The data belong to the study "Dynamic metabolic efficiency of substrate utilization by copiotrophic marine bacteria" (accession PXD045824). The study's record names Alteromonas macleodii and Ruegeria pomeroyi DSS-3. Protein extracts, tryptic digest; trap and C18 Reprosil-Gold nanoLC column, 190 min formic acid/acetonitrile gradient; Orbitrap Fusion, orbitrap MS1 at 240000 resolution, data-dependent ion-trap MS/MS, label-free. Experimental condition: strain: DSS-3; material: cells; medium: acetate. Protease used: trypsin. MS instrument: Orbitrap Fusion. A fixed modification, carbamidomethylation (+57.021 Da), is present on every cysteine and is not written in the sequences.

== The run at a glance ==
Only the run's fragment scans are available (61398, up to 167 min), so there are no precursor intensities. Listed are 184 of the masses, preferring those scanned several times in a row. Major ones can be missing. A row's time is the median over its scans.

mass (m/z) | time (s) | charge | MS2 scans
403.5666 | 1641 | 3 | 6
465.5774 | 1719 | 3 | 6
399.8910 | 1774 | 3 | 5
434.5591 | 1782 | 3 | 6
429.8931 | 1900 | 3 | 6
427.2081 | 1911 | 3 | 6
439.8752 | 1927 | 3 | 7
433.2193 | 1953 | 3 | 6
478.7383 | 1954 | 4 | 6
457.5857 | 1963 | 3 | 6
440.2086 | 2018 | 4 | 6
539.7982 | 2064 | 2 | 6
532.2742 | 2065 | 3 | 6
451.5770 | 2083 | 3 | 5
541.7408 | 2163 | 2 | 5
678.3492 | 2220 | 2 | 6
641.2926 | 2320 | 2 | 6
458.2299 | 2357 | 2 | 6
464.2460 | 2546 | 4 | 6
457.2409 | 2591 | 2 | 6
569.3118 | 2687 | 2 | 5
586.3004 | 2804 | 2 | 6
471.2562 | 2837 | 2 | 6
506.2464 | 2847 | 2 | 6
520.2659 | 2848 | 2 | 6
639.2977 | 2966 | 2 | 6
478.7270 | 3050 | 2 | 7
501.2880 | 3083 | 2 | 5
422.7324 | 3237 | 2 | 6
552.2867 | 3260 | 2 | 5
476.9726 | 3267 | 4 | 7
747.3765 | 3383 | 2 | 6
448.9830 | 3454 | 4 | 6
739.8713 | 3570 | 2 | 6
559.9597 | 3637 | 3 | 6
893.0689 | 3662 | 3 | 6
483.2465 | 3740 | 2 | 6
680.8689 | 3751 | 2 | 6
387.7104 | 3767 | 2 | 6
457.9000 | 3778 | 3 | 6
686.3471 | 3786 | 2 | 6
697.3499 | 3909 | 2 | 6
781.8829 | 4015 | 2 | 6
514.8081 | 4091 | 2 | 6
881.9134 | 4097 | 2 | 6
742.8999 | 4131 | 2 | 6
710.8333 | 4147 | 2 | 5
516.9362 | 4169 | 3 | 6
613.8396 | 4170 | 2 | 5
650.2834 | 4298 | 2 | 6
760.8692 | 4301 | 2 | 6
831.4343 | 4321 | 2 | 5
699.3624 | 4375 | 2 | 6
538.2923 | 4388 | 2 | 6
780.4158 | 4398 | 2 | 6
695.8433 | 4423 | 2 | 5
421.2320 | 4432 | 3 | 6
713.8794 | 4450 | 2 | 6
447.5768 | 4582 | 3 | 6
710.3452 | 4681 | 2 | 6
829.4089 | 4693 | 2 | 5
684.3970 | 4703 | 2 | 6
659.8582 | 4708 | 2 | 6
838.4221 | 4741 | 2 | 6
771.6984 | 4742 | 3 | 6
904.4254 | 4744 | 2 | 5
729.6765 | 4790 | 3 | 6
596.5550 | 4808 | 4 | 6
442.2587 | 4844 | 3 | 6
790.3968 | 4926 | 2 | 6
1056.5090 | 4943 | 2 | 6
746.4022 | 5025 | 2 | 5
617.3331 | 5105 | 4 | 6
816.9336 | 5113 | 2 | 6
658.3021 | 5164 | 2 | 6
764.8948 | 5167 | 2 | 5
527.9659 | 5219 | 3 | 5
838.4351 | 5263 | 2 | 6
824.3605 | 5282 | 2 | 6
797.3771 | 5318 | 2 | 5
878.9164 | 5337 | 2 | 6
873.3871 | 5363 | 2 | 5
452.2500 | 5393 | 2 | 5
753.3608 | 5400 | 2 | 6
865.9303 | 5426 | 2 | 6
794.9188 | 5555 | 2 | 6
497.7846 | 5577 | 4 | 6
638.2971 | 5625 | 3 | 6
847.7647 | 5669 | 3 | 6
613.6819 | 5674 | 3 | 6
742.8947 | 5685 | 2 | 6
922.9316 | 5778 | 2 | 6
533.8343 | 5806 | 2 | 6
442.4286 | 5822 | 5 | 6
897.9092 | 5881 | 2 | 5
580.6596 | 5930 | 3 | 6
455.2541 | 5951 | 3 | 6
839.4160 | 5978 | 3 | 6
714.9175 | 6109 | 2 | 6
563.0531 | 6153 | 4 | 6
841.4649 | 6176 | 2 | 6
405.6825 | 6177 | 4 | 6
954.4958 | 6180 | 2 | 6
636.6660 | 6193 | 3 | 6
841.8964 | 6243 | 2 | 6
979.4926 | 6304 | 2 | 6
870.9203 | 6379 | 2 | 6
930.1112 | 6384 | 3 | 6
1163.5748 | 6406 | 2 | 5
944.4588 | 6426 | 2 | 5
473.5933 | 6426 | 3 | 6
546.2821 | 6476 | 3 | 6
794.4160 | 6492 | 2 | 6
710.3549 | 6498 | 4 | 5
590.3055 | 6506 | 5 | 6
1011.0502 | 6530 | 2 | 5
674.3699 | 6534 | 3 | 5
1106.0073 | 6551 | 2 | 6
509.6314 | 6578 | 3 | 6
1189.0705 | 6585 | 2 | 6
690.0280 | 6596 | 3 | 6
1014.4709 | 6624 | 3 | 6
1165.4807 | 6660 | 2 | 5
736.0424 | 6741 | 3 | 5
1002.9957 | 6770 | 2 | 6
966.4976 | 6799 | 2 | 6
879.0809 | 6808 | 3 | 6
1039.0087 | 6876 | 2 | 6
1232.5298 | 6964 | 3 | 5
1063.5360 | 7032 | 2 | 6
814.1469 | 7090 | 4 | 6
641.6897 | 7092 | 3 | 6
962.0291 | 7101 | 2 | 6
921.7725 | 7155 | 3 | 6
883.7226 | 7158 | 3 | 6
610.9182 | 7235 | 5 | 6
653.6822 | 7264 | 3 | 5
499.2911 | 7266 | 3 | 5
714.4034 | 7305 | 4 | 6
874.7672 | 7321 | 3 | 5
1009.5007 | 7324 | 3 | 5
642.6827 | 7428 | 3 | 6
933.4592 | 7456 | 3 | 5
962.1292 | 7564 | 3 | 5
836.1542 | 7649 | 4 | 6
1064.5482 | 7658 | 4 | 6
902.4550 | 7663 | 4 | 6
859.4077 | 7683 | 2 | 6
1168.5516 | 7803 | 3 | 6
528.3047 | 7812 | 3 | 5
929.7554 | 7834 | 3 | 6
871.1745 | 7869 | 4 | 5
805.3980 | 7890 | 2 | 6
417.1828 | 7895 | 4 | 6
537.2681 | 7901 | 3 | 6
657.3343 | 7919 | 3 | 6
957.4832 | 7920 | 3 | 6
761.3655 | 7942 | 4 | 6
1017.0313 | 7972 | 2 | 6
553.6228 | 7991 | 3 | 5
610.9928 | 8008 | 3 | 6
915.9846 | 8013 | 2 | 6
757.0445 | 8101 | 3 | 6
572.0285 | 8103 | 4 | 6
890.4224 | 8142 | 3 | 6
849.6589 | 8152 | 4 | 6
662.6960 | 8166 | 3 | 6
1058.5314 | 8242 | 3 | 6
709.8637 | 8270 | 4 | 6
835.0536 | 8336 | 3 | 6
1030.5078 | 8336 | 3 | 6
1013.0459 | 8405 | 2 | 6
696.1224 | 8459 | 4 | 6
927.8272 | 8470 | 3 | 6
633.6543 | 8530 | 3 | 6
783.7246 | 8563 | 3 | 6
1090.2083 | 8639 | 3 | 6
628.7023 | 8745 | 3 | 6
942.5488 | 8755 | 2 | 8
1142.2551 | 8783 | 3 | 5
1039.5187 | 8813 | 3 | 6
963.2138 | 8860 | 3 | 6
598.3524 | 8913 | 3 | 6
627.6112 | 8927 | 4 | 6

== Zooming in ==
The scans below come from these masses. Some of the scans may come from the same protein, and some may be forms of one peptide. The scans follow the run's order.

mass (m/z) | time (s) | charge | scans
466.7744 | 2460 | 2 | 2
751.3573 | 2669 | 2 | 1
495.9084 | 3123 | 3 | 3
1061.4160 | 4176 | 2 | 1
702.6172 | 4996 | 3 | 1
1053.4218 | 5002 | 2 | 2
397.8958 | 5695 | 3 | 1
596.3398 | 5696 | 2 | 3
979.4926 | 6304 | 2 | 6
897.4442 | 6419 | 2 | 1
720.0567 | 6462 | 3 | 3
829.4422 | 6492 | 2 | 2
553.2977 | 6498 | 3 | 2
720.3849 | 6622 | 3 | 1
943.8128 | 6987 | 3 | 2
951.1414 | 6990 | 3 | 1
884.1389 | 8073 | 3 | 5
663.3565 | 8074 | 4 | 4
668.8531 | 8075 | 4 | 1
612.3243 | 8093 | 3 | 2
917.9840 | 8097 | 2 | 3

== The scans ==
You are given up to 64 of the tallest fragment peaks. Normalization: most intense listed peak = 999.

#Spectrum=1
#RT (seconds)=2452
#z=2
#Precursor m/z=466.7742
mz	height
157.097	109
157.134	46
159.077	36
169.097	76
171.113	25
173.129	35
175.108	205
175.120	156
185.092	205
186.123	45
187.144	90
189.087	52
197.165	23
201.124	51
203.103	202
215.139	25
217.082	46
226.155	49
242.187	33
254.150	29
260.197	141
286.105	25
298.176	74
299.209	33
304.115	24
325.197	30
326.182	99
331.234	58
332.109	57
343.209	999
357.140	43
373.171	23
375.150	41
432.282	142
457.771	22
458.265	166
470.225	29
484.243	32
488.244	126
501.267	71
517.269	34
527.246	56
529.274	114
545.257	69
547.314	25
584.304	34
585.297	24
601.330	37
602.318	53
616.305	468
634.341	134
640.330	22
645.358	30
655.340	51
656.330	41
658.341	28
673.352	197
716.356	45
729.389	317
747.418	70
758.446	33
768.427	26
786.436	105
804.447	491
Likeliest peptide: KGLSDTALK
Posterior probability: 0.99
Protein: DNA-directed RNA polymerase subunit beta' (rpoC, Q5LMQ6)
Marked peaks:
169.097	b2-NH3
186.123	b2
242.187	y2-H2O
260.197	y2
286.105	internal SDT-H2O
299.209	b3
304.115	internal SDT
331.234	y3
373.171	internal GLSD
375.150	internal SDTA
432.282	y4
457.771	p-H2O 2+
458.265	p-NH3 2+
484.243	b5-NH3
501.267	b5
547.314	y5
584.304	b6-H2O
602.318	b6
634.341	y6
645.358	a7
655.340	b7-H2O
656.330	b7-NH3
673.352	b7
747.418	y7
758.446	a8
768.427	b8-H2O
786.436	b8
804.447	y8
Likely also present: TTLSADPAR (2+, m/z 466.25): y1 175.120, b2 203.103, y3 343.209, y5 529.274, y6 616.305, y7 729.389

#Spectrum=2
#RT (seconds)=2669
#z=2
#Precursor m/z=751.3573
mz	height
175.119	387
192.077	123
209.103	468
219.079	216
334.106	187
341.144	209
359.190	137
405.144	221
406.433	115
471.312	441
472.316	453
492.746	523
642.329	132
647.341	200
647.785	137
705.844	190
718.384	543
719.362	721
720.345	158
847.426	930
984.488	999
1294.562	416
Likeliest peptide: M(+15.99)ADAIHEAGVQTSR
Posterior probability: 0.99
Protein: DNA-directed RNA polymerase subunit beta' (rpoC, Q5LMQ6)
Marked peaks:
175.119	y1
219.079	b2
334.106	b3
341.144	b4-CH4SO
405.144	b4
492.746	y9 2+
647.341	y6
718.384	y7
719.362	p-CH4SO 2+
847.426	y8
984.488	y9

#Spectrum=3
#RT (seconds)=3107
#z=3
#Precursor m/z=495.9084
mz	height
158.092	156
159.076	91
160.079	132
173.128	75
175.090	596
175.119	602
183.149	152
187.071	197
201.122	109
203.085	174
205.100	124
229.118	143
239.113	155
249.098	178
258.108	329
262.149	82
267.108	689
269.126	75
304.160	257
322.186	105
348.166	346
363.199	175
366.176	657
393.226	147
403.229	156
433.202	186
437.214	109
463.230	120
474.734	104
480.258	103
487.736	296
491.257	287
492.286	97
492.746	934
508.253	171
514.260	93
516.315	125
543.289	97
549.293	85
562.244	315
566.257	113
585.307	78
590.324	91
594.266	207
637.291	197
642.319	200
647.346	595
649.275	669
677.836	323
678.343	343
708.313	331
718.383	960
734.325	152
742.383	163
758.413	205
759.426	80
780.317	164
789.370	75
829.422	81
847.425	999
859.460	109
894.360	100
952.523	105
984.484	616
Against scan 2, this peptide measures about 16.00 Da lighter. Recurring here: scan 2's y1, y6, y7, y8, y9 and y9 2+. Shifted by that mass: that scan's b2 to 203.085.
Likeliest peptide: MADAIHEAGVQTSR
Posterior probability: 0.99
Protein: DNA-directed RNA polymerase subunit beta' (rpoC, Q5LMQ6)
Marked peaks:
158.092	y1-NH3
159.076	internal AD-CO
175.090	a2
175.119	y1
187.071	internal AD
203.085	b2
258.108	internal ADA
262.149	y2
322.186	internal AIH
363.199	y3
437.214	internal DAIH
491.257	y4
492.746	y9 2+
549.293	y10 2+
590.324	y5
642.319	y12 2+
647.346	y6
677.836	y13 2+
678.343	y13 2+ iso1
718.383	y7
829.422	y8-H2O
847.425	y8
984.484	y9
Likely also present: HEVPMNMSEEER (3+, m/z 496.55): b2 267.108, y2 304.160, b3 366.176, y3 433.202, b4 463.230, y4 562.244, b5 594.266, y5 649.275, b6 708.313, y6 780.317, y7 894.360

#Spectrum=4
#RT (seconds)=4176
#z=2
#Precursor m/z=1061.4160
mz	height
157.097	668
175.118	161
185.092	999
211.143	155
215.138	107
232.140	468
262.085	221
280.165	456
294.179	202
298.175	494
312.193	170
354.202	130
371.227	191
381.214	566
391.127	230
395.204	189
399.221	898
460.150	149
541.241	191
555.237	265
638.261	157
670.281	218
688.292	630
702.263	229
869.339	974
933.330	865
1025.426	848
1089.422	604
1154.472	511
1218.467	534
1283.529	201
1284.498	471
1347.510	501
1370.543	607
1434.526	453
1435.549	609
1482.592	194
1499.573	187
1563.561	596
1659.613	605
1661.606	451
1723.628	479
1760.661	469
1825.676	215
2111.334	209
Likeliest peptide: SPLTCESEEGVCAM(+15.99)CYGR
Posterior probability: 0.99
Protein: DNA-directed RNA polymerase subunit beta' (rpoC, Q5LMQ6)
Marked peaks:
157.097	a2
175.118	y1
185.092	b2
211.143	internal PL
215.138	internal LT
232.140	y2
262.085	internal TC
280.165	b3-H2O
294.179	internal PLT-H2O
298.175	b3
312.193	internal PLT
371.227	a4
381.214	b4-H2O
391.127	internal TCE
395.204	y3
399.221	b4
541.241	b5-H2O
555.237	y4
670.281	b6-H2O
688.292	b6
702.263	y5
869.339	y7-CH4SO
933.330	y7
1025.426	y9-CH4SO
1089.422	y9
1154.472	y10-CH4SO
1218.467	y10
1347.510	y11
1370.543	y12-CH4SO
1434.526	y12
1563.561	y13
1659.613	y14-CH4SO
1723.628	y14
1760.661	y15-CH4SO

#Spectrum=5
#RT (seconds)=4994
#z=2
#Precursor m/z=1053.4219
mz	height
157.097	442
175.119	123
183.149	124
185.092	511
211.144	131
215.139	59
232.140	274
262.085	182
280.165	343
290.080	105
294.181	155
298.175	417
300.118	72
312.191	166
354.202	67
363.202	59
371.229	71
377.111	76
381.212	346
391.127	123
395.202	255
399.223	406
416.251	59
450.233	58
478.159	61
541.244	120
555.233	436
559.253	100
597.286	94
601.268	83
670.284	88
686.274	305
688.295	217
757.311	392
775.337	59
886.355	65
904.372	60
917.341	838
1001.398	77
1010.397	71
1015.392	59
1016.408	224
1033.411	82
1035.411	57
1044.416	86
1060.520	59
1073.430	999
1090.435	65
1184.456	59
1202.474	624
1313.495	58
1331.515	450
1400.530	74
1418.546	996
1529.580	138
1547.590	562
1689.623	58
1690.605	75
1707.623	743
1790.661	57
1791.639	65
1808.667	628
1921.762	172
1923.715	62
Compared with scan 4, this peptide measures about 15.99 Da lighter. Recurring here: scan 4's b2, b3, b4, b6, y1, y2, y3 and y4. Moved by the same mass: scan 4's y5 to 686.274, y7 to 917.341, y9 to 1073.430, y10 to 1202.474, y11 to 1331.515.
Likeliest peptide: SPLTCESEEGVCAMCYGR
Posterior probability: 0.99
Protein: DNA-directed RNA polymerase subunit beta' (rpoC, Q5LMQ6)
Marked peaks:
157.097	a2
175.119	y1
183.149	internal PL-CO
185.092	b2
211.144	internal PL
215.139	internal LT
232.140	y2
262.085	internal TC
280.165	b3-H2O
290.080	internal CE
294.181	internal PLT-H2O
298.175	b3
312.191	internal PLT
371.229	a4
377.111	internal CES
381.212	b4-H2O
391.127	internal TCE
395.202	y3
399.223	b4
478.159	internal TCES
541.244	b5-H2O
555.233	y4
559.253	b5
601.268	internal PLTCE
670.284	b6-H2O
686.274	y5
688.295	b6
757.311	y6
886.355	b8-H2O
904.372	b8
917.341	y7
1001.398	y17-NH3 2+
1016.408	y8
1033.411	b9
1044.416	p-H2O 2+
1073.430	y9
1090.435	b10
1184.456	y10-H2O
1202.474	y10
1313.495	y11-H2O
1331.515	y11
1400.530	y12-H2O
1418.546	y12
1529.580	y13-H2O
1547.590	y13
1689.623	y14-H2O
1690.605	y14-NH3
1707.623	y14
1790.661	y15-H2O
1791.639	y15-NH3
1808.667	y15
1921.762	y16

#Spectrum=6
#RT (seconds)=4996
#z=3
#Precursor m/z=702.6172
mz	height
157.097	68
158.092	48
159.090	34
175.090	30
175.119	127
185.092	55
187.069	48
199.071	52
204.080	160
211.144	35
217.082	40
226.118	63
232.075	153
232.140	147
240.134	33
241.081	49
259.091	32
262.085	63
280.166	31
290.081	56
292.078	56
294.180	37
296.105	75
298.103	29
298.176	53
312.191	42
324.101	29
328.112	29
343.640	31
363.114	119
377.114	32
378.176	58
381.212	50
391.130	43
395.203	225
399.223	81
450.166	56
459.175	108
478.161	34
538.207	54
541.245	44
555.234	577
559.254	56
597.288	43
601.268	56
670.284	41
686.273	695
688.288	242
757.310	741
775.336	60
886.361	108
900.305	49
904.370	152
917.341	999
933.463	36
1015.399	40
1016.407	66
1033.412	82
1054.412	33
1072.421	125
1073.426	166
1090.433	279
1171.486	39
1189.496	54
Same neutral mass as scan 5, in a different charge state and at about the same time. The peaks in common include scan 5's y2, y3, y4, y5, y6, y7, y8 and y9.
Likeliest peptide: SPLTCESEEGVCAMCYGR
Posterior probability: 0.99
Protein: DNA-directed RNA polymerase subunit beta' (rpoC, Q5LMQ6)
Marked peaks:
157.097	a2
158.092	y1-NH3
175.119	y1
185.092	b2
187.069	internal EG
199.071	internal ES-H2O
204.080	internal CA-CO
211.144	internal PL
217.082	internal ES
232.075	internal CA
232.140	y2
241.081	internal EE-H2O
259.091	internal EE
262.085	internal TC
280.166	b3-H2O
290.081	internal CE
292.078	internal MC
294.180	internal PLT-H2O
296.105	internal CY-CO
298.176	b3
312.191	internal PLT
324.101	internal CY
343.640	y5 2+
363.114	internal CAM
377.114	internal CES
378.176	y3-NH3
381.212	b4-H2O
391.130	internal TCE
395.203	y3
399.223	b4
459.175	y7 2+
478.161	internal TCES
538.207	y4-NH3
541.245	b5-H2O
555.234	y4
559.254	b5
601.268	internal PLTCE
670.284	b6-H2O
686.273	y5
757.310	y6
886.361	b8-H2O
904.370	b8
917.341	y7
1015.399	b9-H2O
1016.407	y8
1033.412	b9
1072.421	b10-H2O
1073.426	y9
1090.433	b10
1171.486	b11-H2O
1189.496	b11

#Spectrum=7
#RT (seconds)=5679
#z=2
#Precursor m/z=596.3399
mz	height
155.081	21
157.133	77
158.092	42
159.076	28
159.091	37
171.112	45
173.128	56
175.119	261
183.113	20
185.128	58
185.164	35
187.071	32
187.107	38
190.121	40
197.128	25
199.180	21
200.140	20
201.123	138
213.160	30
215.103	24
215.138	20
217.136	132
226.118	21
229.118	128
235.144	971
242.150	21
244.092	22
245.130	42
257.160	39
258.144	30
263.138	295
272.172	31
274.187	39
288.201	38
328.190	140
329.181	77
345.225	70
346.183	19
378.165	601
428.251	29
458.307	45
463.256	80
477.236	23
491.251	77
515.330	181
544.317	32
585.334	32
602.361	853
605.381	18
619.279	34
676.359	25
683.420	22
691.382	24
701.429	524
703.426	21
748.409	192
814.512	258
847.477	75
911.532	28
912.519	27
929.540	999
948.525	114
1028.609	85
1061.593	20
Likeliest peptide: YVDLVSGIAVR
Posterior probability: 0.99
Protein: DNA-directed RNA polymerase subunit beta' (rpoC, Q5LMQ6)
Marked peaks:
157.133	internal IA-CO
158.092	y1-NH3
171.112	internal GI
175.119	y1
185.128	internal IA
185.164	internal LV-CO
187.107	internal VS
201.123	internal DL-CO
213.160	internal LV
215.103	internal VD
229.118	internal DL
235.144	a2
242.150	internal GIA
245.130	b2-H2O
257.160	y2-NH3
258.144	internal SGI
263.138	b2
274.187	y2
329.181	internal SGIA
345.225	y3
378.165	b3
458.307	y4
463.256	a4
491.251	b4
515.330	y5
585.334	y6-NH3
602.361	y6
683.420	y7-H2O
701.429	y7
814.512	y8
911.532	y9-H2O
912.519	y9-NH3
929.540	y9
1028.609	y10

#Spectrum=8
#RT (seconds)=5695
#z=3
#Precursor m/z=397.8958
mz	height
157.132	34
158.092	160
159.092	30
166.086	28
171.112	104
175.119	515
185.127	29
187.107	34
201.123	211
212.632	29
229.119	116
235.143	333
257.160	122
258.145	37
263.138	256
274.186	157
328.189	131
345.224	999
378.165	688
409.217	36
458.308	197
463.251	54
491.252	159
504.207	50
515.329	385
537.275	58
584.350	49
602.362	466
Same neutral mass as scan 7, at another charge and at about the same time. Shared peaks include scan 7's b3, b4, y1, y2, y3, y4, y5 and y6.
Likeliest peptide: YVDLVSGIAVR
Posterior probability: 0.99
Protein: DNA-directed RNA polymerase subunit beta' (rpoC, Q5LMQ6)
Marked peaks:
157.132	internal IA-CO
158.092	y1-NH3
171.112	internal GI
175.119	y1
185.127	internal IA
187.107	internal VS
201.123	internal DL-CO
229.119	internal DL
235.143	a2
257.160	y2-NH3
258.145	internal SGI
263.138	b2
274.186	y2
345.224	y3
378.165	b3
458.308	y4
463.251	a4
491.252	b4
515.329	y5
584.350	y6-H2O
602.362	y6

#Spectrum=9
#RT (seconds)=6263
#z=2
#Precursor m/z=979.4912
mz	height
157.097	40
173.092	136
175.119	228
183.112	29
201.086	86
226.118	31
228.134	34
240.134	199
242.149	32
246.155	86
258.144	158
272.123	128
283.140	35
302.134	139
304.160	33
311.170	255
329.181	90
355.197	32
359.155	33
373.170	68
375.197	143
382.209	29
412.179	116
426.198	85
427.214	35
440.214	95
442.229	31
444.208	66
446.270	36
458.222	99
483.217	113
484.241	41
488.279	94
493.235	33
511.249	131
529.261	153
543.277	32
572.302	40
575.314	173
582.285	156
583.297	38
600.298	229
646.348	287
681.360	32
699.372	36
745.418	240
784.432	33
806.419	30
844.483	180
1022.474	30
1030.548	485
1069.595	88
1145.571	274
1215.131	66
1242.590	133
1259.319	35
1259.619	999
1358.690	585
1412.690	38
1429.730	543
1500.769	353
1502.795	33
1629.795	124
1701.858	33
Likeliest peptide: GVTAEAAVNDGEVVASLAER
Posterior probability: 0.99
Protein: DNA-directed RNA polymerase subunit beta' (rpoC, Q5LMQ6)
Marked peaks:
157.097	b2
173.092	internal TA
175.119	y1
201.086	internal AE
240.134	b3-H2O
242.149	internal AAV
258.144	b3
272.123	internal AEA
302.134	internal TAE
304.160	y2
311.170	b4-H2O
329.181	b4
373.170	internal TAEA
375.197	y3
440.214	b5-H2O
458.222	b5
488.279	y4
511.249	b6-H2O
529.261	b6
572.302	a7
575.314	y5
582.285	b7-H2O
600.298	b7
646.348	y6
681.360	b8-H2O
699.372	b8
745.418	y7
844.483	y8
1030.548	y10
1145.571	y11
1242.590	y12-NH3
1259.619	y12
1358.690	y13
1412.690	y14-NH3
1429.730	y14
1500.769	y15
1629.795	y16

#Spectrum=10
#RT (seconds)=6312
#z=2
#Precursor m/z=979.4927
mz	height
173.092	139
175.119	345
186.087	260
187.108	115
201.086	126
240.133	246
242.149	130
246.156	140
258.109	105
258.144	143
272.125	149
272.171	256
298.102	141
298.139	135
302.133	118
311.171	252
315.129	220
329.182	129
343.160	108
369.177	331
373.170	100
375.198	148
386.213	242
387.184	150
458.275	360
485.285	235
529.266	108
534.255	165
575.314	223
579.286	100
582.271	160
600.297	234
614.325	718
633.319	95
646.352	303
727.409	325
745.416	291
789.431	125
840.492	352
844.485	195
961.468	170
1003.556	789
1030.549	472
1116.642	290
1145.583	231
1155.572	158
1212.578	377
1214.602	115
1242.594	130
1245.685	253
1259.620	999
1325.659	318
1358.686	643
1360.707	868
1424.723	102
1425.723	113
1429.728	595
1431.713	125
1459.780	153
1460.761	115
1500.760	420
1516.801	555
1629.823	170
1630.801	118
Same precursor as scan 9. The peaks in common include scan 9's y8, y10, y11, y12, y13, y14, y15 and y16.
Likeliest peptide: GVTAEAAVNDGEVVASLAER
Posterior probability: 0.99
Protein: DNA-directed RNA polymerase subunit beta' (rpoC, Q5LMQ6)
Marked peaks:
173.092	internal TA
175.119	y1
201.086	internal AE
240.133	b3-H2O
242.149	internal AAV
258.144	b3
272.125	internal AEA
302.133	internal TAE
311.171	b4-H2O
329.182	b4
343.160	internal AEAA
373.170	internal TAEA
375.198	y3
529.266	b6
575.314	y5
600.297	b7
646.352	y6
727.409	y7-H2O
745.416	y7
844.485	y8
1030.549	y10
1145.583	y11
1242.594	y12-NH3
1259.620	y12
1358.686	y13
1429.728	y14
1500.760	y15
1629.823	y16
Likely also present: DVTAFVLGGHGDTMVPSVR (2+, m/z 979.49): b4 387.184, y4 458.275, b5 534.255, b6 633.319, y7 789.431, y12 1212.578, y13 1325.659, y14 1424.723

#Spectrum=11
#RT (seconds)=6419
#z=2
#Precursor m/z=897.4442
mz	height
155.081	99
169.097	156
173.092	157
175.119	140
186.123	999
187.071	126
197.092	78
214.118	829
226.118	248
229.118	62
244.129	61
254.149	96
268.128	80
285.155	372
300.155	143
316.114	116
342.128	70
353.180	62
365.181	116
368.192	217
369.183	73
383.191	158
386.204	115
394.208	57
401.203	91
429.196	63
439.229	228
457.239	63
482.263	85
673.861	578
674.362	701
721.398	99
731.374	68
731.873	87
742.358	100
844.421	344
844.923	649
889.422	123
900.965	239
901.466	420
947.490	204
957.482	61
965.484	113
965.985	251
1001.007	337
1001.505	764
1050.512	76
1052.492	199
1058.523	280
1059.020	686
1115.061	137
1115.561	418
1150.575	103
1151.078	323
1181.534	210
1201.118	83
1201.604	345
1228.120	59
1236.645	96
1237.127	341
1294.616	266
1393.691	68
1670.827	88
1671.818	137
Likeliest peptide: EGLTVLEYFNSTHGAR
Posterior probability: 0.90
Protein: DNA-directed RNA polymerase subunit beta' (rpoC, Q5LMQ6)
Marked peaks:
175.119	y1
187.071	b2
300.155	b3
383.191	b4-H2O
401.203	b4
482.263	b5-H2O
742.358	y7
889.422	y8
1052.492	y9
1181.534	y10
1294.616	y11
1393.691	y12

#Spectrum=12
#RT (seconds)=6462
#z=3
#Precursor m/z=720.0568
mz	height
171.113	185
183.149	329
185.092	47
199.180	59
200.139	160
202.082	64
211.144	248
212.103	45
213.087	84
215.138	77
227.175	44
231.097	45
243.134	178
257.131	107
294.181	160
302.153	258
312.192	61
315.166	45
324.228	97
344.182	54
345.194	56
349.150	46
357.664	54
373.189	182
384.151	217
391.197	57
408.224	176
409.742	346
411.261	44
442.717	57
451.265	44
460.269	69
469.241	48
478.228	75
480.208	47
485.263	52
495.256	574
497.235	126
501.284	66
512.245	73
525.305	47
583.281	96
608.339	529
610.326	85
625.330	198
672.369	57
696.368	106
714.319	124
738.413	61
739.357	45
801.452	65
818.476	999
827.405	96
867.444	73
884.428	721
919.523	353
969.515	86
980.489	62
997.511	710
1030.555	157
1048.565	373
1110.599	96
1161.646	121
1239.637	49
Likeliest peptide: GLMAKPNGDIIETPIISNFK
Posterior probability: 0.99
Protein: DNA-directed RNA polymerase subunit beta' (rpoC, Q5LMQ6)
Marked peaks:
171.113	b2
183.149	internal PI-CO
199.180	internal II-CO
200.139	internal AK
202.082	internal SN
211.144	internal PI
212.103	internal PN
213.087	internal ET-H2O
215.138	internal IE-CO
227.175	internal II
231.097	internal ET
243.134	internal IE
294.181	y2
302.153	b3
312.192	internal TPI
315.166	internal ISN
324.228	internal PII
344.182	internal IET
345.194	a4
349.150	internal SNF
373.189	b4
384.151	internal PNGD
391.197	y3-NH3
408.224	y3
409.742	y7 2+
411.261	internal PIIS
442.717	b9 2+
451.265	y8-H2O 2+
460.269	y8 2+
478.228	y4-NH3
495.256	y4
497.235	internal PNGDI
501.284	b5
525.305	internal PIISN
608.339	y5
672.369	internal PIISNF
801.452	y7-NH3
818.476	y7
884.428	b9
919.523	y8
969.515	a10
980.489	b10-NH3
997.511	b10
1030.555	y9-H2O
1048.565	y9
1110.599	b11
1161.646	y10
1239.637	b12

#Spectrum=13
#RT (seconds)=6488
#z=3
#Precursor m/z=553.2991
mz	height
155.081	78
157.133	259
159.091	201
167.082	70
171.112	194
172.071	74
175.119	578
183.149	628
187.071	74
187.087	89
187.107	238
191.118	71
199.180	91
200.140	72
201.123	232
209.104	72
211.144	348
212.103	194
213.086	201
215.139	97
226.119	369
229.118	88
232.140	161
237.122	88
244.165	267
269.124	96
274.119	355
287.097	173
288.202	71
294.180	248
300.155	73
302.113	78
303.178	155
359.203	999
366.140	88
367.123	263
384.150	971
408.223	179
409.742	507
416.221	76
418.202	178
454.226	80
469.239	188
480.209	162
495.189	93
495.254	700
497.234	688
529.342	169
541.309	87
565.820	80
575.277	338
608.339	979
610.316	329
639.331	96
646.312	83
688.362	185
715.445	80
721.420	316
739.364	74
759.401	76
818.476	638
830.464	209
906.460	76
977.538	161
Compared with scan 12, the neutral mass is about 500.27 Da lighter. The peaks in common include scan 12's y2, y3, y4, y5, y7 and y7 2+. Shifted by that mass: that scan's b9 to 384.150 (b4 here), b10 to 497.234 (b5 here), b11 to 610.316 (b6 here), b12 to 739.364 (b7 here).
Likeliest peptide: PNGDIIETPIISNFK
Posterior probability: 0.99
Protein: DNA-directed RNA polymerase subunit beta' (rpoC, Q5LMQ6)
Marked peaks:
172.071	internal NG
183.149	internal PI-CO
201.123	internal IS
211.144	internal PI
212.103	b2
229.118	internal DI
269.124	b3
287.097	internal NGD
294.180	y2
366.140	b4-H2O
367.123	b4-NH3
384.150	b4
408.223	y3
409.742	y7 2+
469.239	a5
480.209	b5-NH3
495.254	y4
497.234	b5
608.339	y5
610.316	b6
721.420	y6
739.364	b7
818.476	y7

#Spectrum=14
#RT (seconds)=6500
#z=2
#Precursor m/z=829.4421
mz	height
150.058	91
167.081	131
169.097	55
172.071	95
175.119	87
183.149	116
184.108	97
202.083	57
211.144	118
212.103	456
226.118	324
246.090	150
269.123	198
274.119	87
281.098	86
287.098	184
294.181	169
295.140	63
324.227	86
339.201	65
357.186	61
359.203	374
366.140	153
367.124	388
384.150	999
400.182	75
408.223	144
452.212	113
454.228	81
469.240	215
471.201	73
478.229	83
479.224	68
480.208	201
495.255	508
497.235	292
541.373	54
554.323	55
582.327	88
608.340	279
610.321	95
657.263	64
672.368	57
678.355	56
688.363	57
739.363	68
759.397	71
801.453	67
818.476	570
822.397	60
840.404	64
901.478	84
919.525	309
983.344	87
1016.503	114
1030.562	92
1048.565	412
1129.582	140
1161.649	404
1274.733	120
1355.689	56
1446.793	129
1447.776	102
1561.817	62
Same neutral mass as scan 13, at another charge and at about the same time. The peaks in common include scan 13's b5, b6, b7, y2, y3, y4, y5 and y7.
Likeliest peptide: PNGDIIETPIISNFK
Posterior probability: 0.99
Protein: DNA-directed RNA polymerase subunit beta' (rpoC, Q5LMQ6)
Marked peaks:
172.071	internal NG
183.149	internal PI-CO
184.108	a2
202.083	internal SN
211.144	internal PI
212.103	b2
269.123	b3
287.098	internal NGD
294.181	y2
324.227	internal PII
366.140	b4-H2O
367.124	b4-NH3
384.150	b4
400.182	internal NGDI
408.223	y3
469.240	a5
478.229	y4-NH3
479.224	b5-H2O
480.208	b5-NH3
495.255	y4
497.235	b5
582.327	a6
608.340	y5
610.321	b6
672.368	internal PIISNF
739.363	b7
801.453	y7-NH3
818.476	y7
822.397	b8-H2O
840.404	b8
919.525	y8
1030.562	y9-H2O
1048.565	y9
1161.649	y10
1274.733	y11
1446.793	y13

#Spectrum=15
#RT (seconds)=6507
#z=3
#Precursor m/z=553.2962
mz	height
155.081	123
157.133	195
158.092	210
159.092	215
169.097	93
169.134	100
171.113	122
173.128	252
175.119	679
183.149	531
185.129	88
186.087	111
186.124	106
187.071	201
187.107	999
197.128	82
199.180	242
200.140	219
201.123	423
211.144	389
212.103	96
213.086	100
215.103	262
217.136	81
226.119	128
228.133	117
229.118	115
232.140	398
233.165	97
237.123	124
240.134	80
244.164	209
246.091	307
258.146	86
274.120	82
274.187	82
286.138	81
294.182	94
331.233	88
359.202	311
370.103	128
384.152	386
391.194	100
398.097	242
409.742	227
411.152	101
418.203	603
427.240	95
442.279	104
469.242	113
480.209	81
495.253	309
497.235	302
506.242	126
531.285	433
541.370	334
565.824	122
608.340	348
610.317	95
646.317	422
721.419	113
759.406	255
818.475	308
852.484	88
Same neutral mass as scan 14, in a different charge state and at about the same time. The peaks in common include that scan's b2, b4, b5, b6, y2, y4, y5 and y7.
Likeliest peptide: PNGDIIETPIISNFK
Posterior probability: 0.99
Protein: DNA-directed RNA polymerase subunit beta' (rpoC, Q5LMQ6)
Marked peaks:
212.103	b2
294.182	y2
384.152	b4
391.194	y3-NH3
409.742	y7 2+
469.242	a5
480.209	b5-NH3
495.253	y4
497.235	b5
608.340	y5
610.317	b6
721.419	y6
818.475	y7

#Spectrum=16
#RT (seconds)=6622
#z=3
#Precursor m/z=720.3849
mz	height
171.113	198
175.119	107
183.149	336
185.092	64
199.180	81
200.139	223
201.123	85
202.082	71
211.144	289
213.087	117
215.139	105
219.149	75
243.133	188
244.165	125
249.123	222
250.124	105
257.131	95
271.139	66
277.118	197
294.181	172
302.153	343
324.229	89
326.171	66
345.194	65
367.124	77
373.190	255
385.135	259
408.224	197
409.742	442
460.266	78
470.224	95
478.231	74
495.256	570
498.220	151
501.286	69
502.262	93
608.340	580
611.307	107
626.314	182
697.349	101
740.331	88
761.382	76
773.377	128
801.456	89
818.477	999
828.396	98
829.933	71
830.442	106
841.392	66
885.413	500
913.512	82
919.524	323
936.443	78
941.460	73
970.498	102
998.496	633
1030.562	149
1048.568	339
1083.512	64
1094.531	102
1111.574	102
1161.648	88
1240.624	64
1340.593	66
Relative to scan 12, the neutral mass is about 0.98 Da heavier. Recurring here: scan 12's y4, y5, y7, y7 2+, y8, y8 2+, y9 and y10. Shifted by that mass: that scan's b9 to 885.413, b10 to 998.496, b11 to 1111.574, b12 to 1240.624.
Likeliest peptide: GLMAKPN(+0.98)GDIIETPIISNFK
Posterior probability: 0.95
Protein: DNA-directed RNA polymerase subunit beta' (rpoC, Q5LMQ6)
Marked peaks:
171.113	b2
183.149	internal PI-CO
185.092	internal PN(+0.98)-CO
200.139	internal AK
201.123	internal IS
202.082	internal SN
211.144	internal PI
213.087	internal PN(+0.98)
215.139	internal IE-CO
243.133	internal IE
294.181	y2
302.153	b3
324.229	internal PII
345.194	a4
373.190	b4
385.135	internal PN(+0.98)GD
408.224	y3
409.742	y7 2+
460.266	y8 2+
478.231	y4-NH3
495.256	y4
498.220	internal PN(+0.98)GDI
501.286	b5
608.340	y5
611.307	internal PN(+0.98)GDII
801.456	y7-NH3
818.477	y7
829.933	y15 2+
830.442	y15 2+ iso1
885.413	b9
919.524	y8
970.498	a10
998.496	b10
1030.562	y9-H2O
1048.568	y9
1111.574	b11
1161.648	y10
1240.624	b12

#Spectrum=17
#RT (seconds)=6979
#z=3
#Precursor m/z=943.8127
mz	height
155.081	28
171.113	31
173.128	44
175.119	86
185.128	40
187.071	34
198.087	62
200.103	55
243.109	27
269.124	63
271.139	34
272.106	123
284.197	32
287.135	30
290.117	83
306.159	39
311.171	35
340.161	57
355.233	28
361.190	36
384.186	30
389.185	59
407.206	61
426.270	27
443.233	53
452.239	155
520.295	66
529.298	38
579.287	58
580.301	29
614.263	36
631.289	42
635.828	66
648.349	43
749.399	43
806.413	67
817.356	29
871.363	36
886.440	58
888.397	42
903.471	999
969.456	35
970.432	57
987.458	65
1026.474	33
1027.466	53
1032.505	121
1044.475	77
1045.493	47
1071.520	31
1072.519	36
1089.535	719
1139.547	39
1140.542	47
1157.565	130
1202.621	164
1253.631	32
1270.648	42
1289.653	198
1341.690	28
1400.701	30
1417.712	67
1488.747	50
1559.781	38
Likeliest peptide: GTMVNQGEAVGIIAAQSIGEPGTQLTMR
Posterior probability: 0.99
Protein: DNA-directed RNA polymerase subunit beta' (rpoC, Q5LMQ6)
Marked peaks:
155.081	internal PG
171.113	internal AV
175.119	y1
185.128	internal IA
187.071	internal GE
200.103	internal AQ
243.109	internal NQ
269.124	internal AQS-H2O
271.139	internal AAQ
272.106	b3-H2O
284.197	internal GII
287.135	internal AQS
290.117	b3
306.159	y2
355.233	internal GIIA
361.190	a4
384.186	internal PGTQ
389.185	b4
407.206	y3
443.233	y8-H2O 2+
452.239	y8 2+
520.295	y4
614.263	b6-NH3
631.289	b6
648.349	y5
749.399	y6
806.413	y7
817.356	b8
871.363	b9-NH3
886.440	y8-NH3
888.397	b9
903.471	y8
969.456	b10-H2O
970.432	b10-NH3
987.458	b10
1026.474	b11-H2O
1027.466	b11-NH3
1032.505	y9
1044.475	b11
1071.520	y10-H2O
1072.519	y10-NH3
1089.535	y10
1139.547	b12-H2O
1140.542	b12-NH3
1157.565	b12
1202.621	y11
1253.631	b13-NH3
1270.648	b13
1289.653	y12
1341.690	b14
1400.701	y13-NH3
1417.712	y13
1488.747	y14
1559.781	y15

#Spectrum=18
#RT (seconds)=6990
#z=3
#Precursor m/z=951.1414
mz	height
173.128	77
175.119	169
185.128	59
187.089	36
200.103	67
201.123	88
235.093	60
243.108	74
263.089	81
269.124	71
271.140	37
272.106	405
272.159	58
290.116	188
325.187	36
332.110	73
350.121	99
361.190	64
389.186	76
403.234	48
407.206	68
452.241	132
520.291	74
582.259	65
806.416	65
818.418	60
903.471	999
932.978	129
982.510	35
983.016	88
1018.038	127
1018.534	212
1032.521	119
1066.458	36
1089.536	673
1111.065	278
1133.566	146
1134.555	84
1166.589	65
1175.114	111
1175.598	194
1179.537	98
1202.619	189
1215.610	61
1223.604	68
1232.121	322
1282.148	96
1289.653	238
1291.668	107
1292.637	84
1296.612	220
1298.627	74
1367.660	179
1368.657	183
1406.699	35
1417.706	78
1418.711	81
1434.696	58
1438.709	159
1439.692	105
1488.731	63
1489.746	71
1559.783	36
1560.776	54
Likeliest peptide: unknown

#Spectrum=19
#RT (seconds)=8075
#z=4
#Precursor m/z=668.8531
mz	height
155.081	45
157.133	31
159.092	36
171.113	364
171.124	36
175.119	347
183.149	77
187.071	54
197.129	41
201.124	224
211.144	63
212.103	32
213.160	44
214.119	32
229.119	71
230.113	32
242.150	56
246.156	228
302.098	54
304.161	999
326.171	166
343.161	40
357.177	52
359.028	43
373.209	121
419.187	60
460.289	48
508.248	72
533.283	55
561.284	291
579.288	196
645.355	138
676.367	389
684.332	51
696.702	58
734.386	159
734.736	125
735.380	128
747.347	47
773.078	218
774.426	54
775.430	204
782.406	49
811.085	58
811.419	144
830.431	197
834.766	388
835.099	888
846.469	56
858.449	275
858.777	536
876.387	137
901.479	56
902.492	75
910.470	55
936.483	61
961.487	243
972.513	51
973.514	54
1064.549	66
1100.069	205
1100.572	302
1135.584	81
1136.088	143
Likeliest peptide: VAADDILRPGTEEVLVAAGQLIDER with a sodium ion in place of a proton (+21.982 Da); the site is not settled
Posterior probability: 0.90
Protein: DNA-directed RNA polymerase subunit beta' (rpoC, Q5LMQ6)
Marked peaks:
171.113	b2
175.119	y1
242.150	b3
302.098	internal ADD
304.161	y2
357.177	b4
419.187	y3
645.355	y5
696.702	y19 3+
782.406	y14 2+
811.085	y22 3+
811.419	y22 3+ iso1
830.431	y7
834.766	y23 3+
835.099	y23 3+ iso1
858.449	y24 3+
858.777	y24 3+ iso1
901.479	y8
972.513	y9
973.514	y9 iso1

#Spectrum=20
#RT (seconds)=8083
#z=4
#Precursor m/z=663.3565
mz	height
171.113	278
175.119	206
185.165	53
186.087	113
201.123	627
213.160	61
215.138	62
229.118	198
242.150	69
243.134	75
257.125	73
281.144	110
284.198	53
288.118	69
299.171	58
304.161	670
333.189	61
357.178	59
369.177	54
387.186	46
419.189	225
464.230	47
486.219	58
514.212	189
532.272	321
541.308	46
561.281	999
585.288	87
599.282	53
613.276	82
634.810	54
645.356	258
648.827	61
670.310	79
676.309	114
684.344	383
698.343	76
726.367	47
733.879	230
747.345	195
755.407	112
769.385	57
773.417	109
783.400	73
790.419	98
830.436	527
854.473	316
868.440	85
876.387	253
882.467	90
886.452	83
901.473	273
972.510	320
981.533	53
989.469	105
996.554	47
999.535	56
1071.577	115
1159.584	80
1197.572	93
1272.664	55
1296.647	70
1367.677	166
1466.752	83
Compared with scan 19, the neutral mass is about 21.99 Da lighter. Recurring here: scan 19's b4, y1, y2, y3, y5, y7, y8 and y9.
Likeliest peptide: VAADDILRPGTEEVLVAAGQLIDER
Posterior probability: 0.99
Protein: DNA-directed RNA polymerase subunit beta' (rpoC, Q5LMQ6)
Marked peaks:
171.113	b2
175.119	y1
185.165	internal VL-CO
186.087	internal GQ
201.123	internal DI-CO
213.160	internal VL
229.118	internal DI
242.150	b3
257.125	internal AGQ
284.198	internal LVA
288.118	internal GTE
299.171	internal GQL
304.161	y2
357.178	b4
419.189	y3
514.212	internal PGTEE
532.272	y4
585.288	b6
645.356	y5
684.344	b13 2+
733.879	b14 2+
755.407	y6-H2O
773.417	y6
790.419	b15 2+
830.436	y7
854.473	b8
901.473	y8
972.510	y9
1071.577	y10
1367.677	b13
1466.752	b14

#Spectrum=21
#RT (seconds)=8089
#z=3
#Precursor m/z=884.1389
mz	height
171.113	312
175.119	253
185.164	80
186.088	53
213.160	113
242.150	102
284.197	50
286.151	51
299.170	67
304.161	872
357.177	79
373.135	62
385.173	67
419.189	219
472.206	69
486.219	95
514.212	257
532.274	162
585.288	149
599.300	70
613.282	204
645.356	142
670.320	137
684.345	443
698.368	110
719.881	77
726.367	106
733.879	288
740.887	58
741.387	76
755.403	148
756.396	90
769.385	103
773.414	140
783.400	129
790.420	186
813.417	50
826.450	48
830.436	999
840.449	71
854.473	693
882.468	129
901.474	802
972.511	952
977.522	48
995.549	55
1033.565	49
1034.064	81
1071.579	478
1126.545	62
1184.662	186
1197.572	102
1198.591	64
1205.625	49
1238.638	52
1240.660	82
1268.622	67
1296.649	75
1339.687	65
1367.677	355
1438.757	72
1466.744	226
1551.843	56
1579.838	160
Same neutral mass as scan 20, in a different charge state and at about the same time. Shared peaks include scan 20's y3, y4, y5, y6, y7, y8, y9 and y10.
Likeliest peptide: VAADDILRPGTEEVLVAAGQLIDER
Posterior probability: 0.99
Protein: DNA-directed RNA polymerase subunit beta' (rpoC, Q5LMQ6)
Marked peaks:
171.113	b2
175.119	y1
185.164	internal VL-CO
186.088	internal GQ
213.160	internal VL
242.150	b3
284.197	internal LVA
286.151	y2-H2O
299.170	internal GQL
304.161	y2
357.177	b4
373.135	internal AADD
385.173	internal PGTE
419.189	y3
472.206	b5
514.212	internal PGTEE
532.274	y4
585.288	b6
613.282	internal PGTEEV
645.356	y5
684.345	b13 2+
698.368	b7
733.879	b14 2+
755.403	y6-H2O
773.414	y6
790.420	b15 2+
813.417	y7-NH3
830.436	y7
854.473	b8
901.474	y8
972.511	y9
1033.565	y19 2+
1034.064	y19 2+ iso1
1071.579	y10
1184.662	y11
1238.638	b12
1240.660	y23 2+
1339.687	a13
1367.677	b13
1438.757	a14
1466.744	b14
1551.843	a15
1579.838	b15

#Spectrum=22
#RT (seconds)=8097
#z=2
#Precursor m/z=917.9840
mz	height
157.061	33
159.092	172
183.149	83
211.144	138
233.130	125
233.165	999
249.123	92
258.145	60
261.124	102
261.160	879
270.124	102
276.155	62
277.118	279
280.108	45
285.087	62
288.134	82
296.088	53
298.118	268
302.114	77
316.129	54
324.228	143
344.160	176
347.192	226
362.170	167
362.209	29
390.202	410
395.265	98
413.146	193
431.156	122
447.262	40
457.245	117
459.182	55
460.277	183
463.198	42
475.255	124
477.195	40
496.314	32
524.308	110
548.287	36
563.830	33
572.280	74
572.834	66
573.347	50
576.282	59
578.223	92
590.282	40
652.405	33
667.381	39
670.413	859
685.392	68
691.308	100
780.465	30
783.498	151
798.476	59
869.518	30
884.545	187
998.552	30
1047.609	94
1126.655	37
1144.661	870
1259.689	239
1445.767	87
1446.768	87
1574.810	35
Likeliest peptide: LFEWDPYTLPIIAEK
Posterior probability: 0.99
Protein: DNA-directed RNA polymerase subunit beta' (rpoC, Q5LMQ6)
Marked peaks:
159.092	immonium W
183.149	internal LP-CO
211.144	internal LP
233.130	internal PY-CO
233.165	a2
249.123	internal FE-CO
258.145	y2-H2O
261.124	internal PY
261.160	b2
276.155	y2
277.118	internal FE
288.134	internal EW-CO
298.118	internal EW-H2O
302.114	internal WD
316.129	internal EW
324.228	internal LPI
344.160	internal PYT-H2O
347.192	y3
362.170	internal PYT
362.209	a3
390.202	b3
395.265	internal PIIA
413.146	internal EWD-H2O
431.156	internal EWD
460.277	y4
463.198	internal FEW
475.255	internal PYTL
477.195	internal DPYT
524.308	y9 2+
548.287	a4
563.830	y10-H2O 2+
572.834	y10 2+
576.282	b4
578.223	internal FEWD
652.405	y6-H2O
670.413	y6
685.392	internal PYTLPI
691.308	b5
783.498	y7
884.545	y8
1047.609	y9
1126.655	y10-H2O
1144.661	y10
1259.689	y11
1445.767	y12
1446.768	y12 iso1
1574.810	y13

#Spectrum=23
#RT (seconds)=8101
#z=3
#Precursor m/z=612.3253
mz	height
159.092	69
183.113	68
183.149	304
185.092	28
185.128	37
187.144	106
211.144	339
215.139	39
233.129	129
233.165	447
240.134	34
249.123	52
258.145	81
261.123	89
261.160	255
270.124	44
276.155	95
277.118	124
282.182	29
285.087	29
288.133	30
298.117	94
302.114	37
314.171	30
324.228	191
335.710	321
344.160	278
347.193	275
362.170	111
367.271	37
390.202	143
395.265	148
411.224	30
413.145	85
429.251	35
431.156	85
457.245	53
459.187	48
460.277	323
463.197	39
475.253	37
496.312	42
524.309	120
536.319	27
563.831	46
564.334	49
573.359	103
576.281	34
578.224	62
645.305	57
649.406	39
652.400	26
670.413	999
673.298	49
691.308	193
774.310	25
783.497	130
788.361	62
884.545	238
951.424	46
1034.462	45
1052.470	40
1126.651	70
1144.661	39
The same neutral mass as scan 22, at another charge and at about the same time. The peaks in common include scan 22's y2, y3, y4, y6, y7, y8, y9 2+ and y10.
Likeliest peptide: LFEWDPYTLPIIAEK
Posterior probability: 0.99
Protein: DNA-directed RNA polymerase subunit beta' (rpoC, Q5LMQ6)
Marked peaks:
159.092	immonium W
183.149	internal LP-CO
185.128	internal IA
187.144	internal TL-CO
211.144	internal LP
215.139	internal TL
233.129	internal PY-CO
233.165	a2
249.123	internal FE-CO
258.145	y2-H2O
261.123	internal PY
261.160	b2
276.155	y2
277.118	internal FE
302.114	internal WD
314.171	internal IAE
324.228	internal LPI
335.710	y6 2+
344.160	internal PYT-H2O
347.193	y3
362.170	internal PYT
390.202	b3
395.265	internal PIIA
413.145	internal EWD-H2O
431.156	internal EWD
460.277	y4
463.197	internal FEW
475.253	internal PYTL
524.309	y9 2+
563.831	y10-H2O 2+
564.334	y10-H2O 2+ iso1
573.359	y5
576.281	b4
578.224	internal FEWD
652.400	y6-H2O
670.413	y6
673.298	b5-H2O
691.308	b5
783.497	y7
788.361	b6
884.545	y8
951.424	b7
1034.462	b8-H2O
1052.470	b8
1126.651	y10-H2O
1144.661	y10

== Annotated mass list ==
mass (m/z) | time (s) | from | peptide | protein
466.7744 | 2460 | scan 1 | KGLSDTALK | rpoC
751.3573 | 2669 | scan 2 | M(+15.99)ADAIHEAGVQTSR | rpoC
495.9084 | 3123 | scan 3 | MADAIHEAGVQTSR | rpoC
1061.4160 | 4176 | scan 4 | SPLTCESEEGVCAM(+15.99)CYGR | rpoC
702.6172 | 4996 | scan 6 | SPLTCESEEGVCAMCYGR | rpoC
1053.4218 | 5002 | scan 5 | SPLTCESEEGVCAMCYGR | rpoC
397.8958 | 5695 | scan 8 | YVDLVSGIAVR | rpoC
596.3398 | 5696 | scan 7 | YVDLVSGIAVR | rpoC
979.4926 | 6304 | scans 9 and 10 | GVTAEAAVNDGEVVASLAER | rpoC
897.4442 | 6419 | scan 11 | EGLTVLEYFNSTHGAR | rpoC
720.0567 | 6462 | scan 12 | GLMAKPNGDIIETPIISNFK | rpoC
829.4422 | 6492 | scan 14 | PNGDIIETPIISNFK | rpoC
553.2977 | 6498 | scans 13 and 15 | PNGDIIETPIISNFK | rpoC
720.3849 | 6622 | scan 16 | GLMAKPN(+0.98)GDIIETPIISNFK | rpoC
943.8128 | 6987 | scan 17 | GTMVNQGEAVGIIAAQSIGEPGTQLTMR | rpoC
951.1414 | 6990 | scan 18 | unassigned | -
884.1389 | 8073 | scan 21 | VAADDILRPGTEEVLVAAGQLIDER | rpoC
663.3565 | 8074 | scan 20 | VAADDILRPGTEEVLVAAGQLIDER | rpoC
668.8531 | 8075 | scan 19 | VAADDILRPGTEEVLVAAGQLIDER, carrying a sodium ion in place of a proton (+21.982 Da) at an undetermined site | rpoC
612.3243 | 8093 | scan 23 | LFEWDPYTLPIIAEK | rpoC
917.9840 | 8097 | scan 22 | LFEWDPYTLPIIAEK | rpoC

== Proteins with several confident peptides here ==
- Scans 1, 2, 3, 4, 5, 6, 7, 8, 9, 10, 11, 12, 13, 14, 15, 16, 17, 19, 20, 21, 22 and 23: 11 peptides of DNA-directed RNA polymerase subunit beta' (rpoC, Q5LMQ6). These scans cover residues 742-786, 816-835, 840-878, 881-898, 903-930, 1013-1027 and 1033-1043 of its 1413 residues.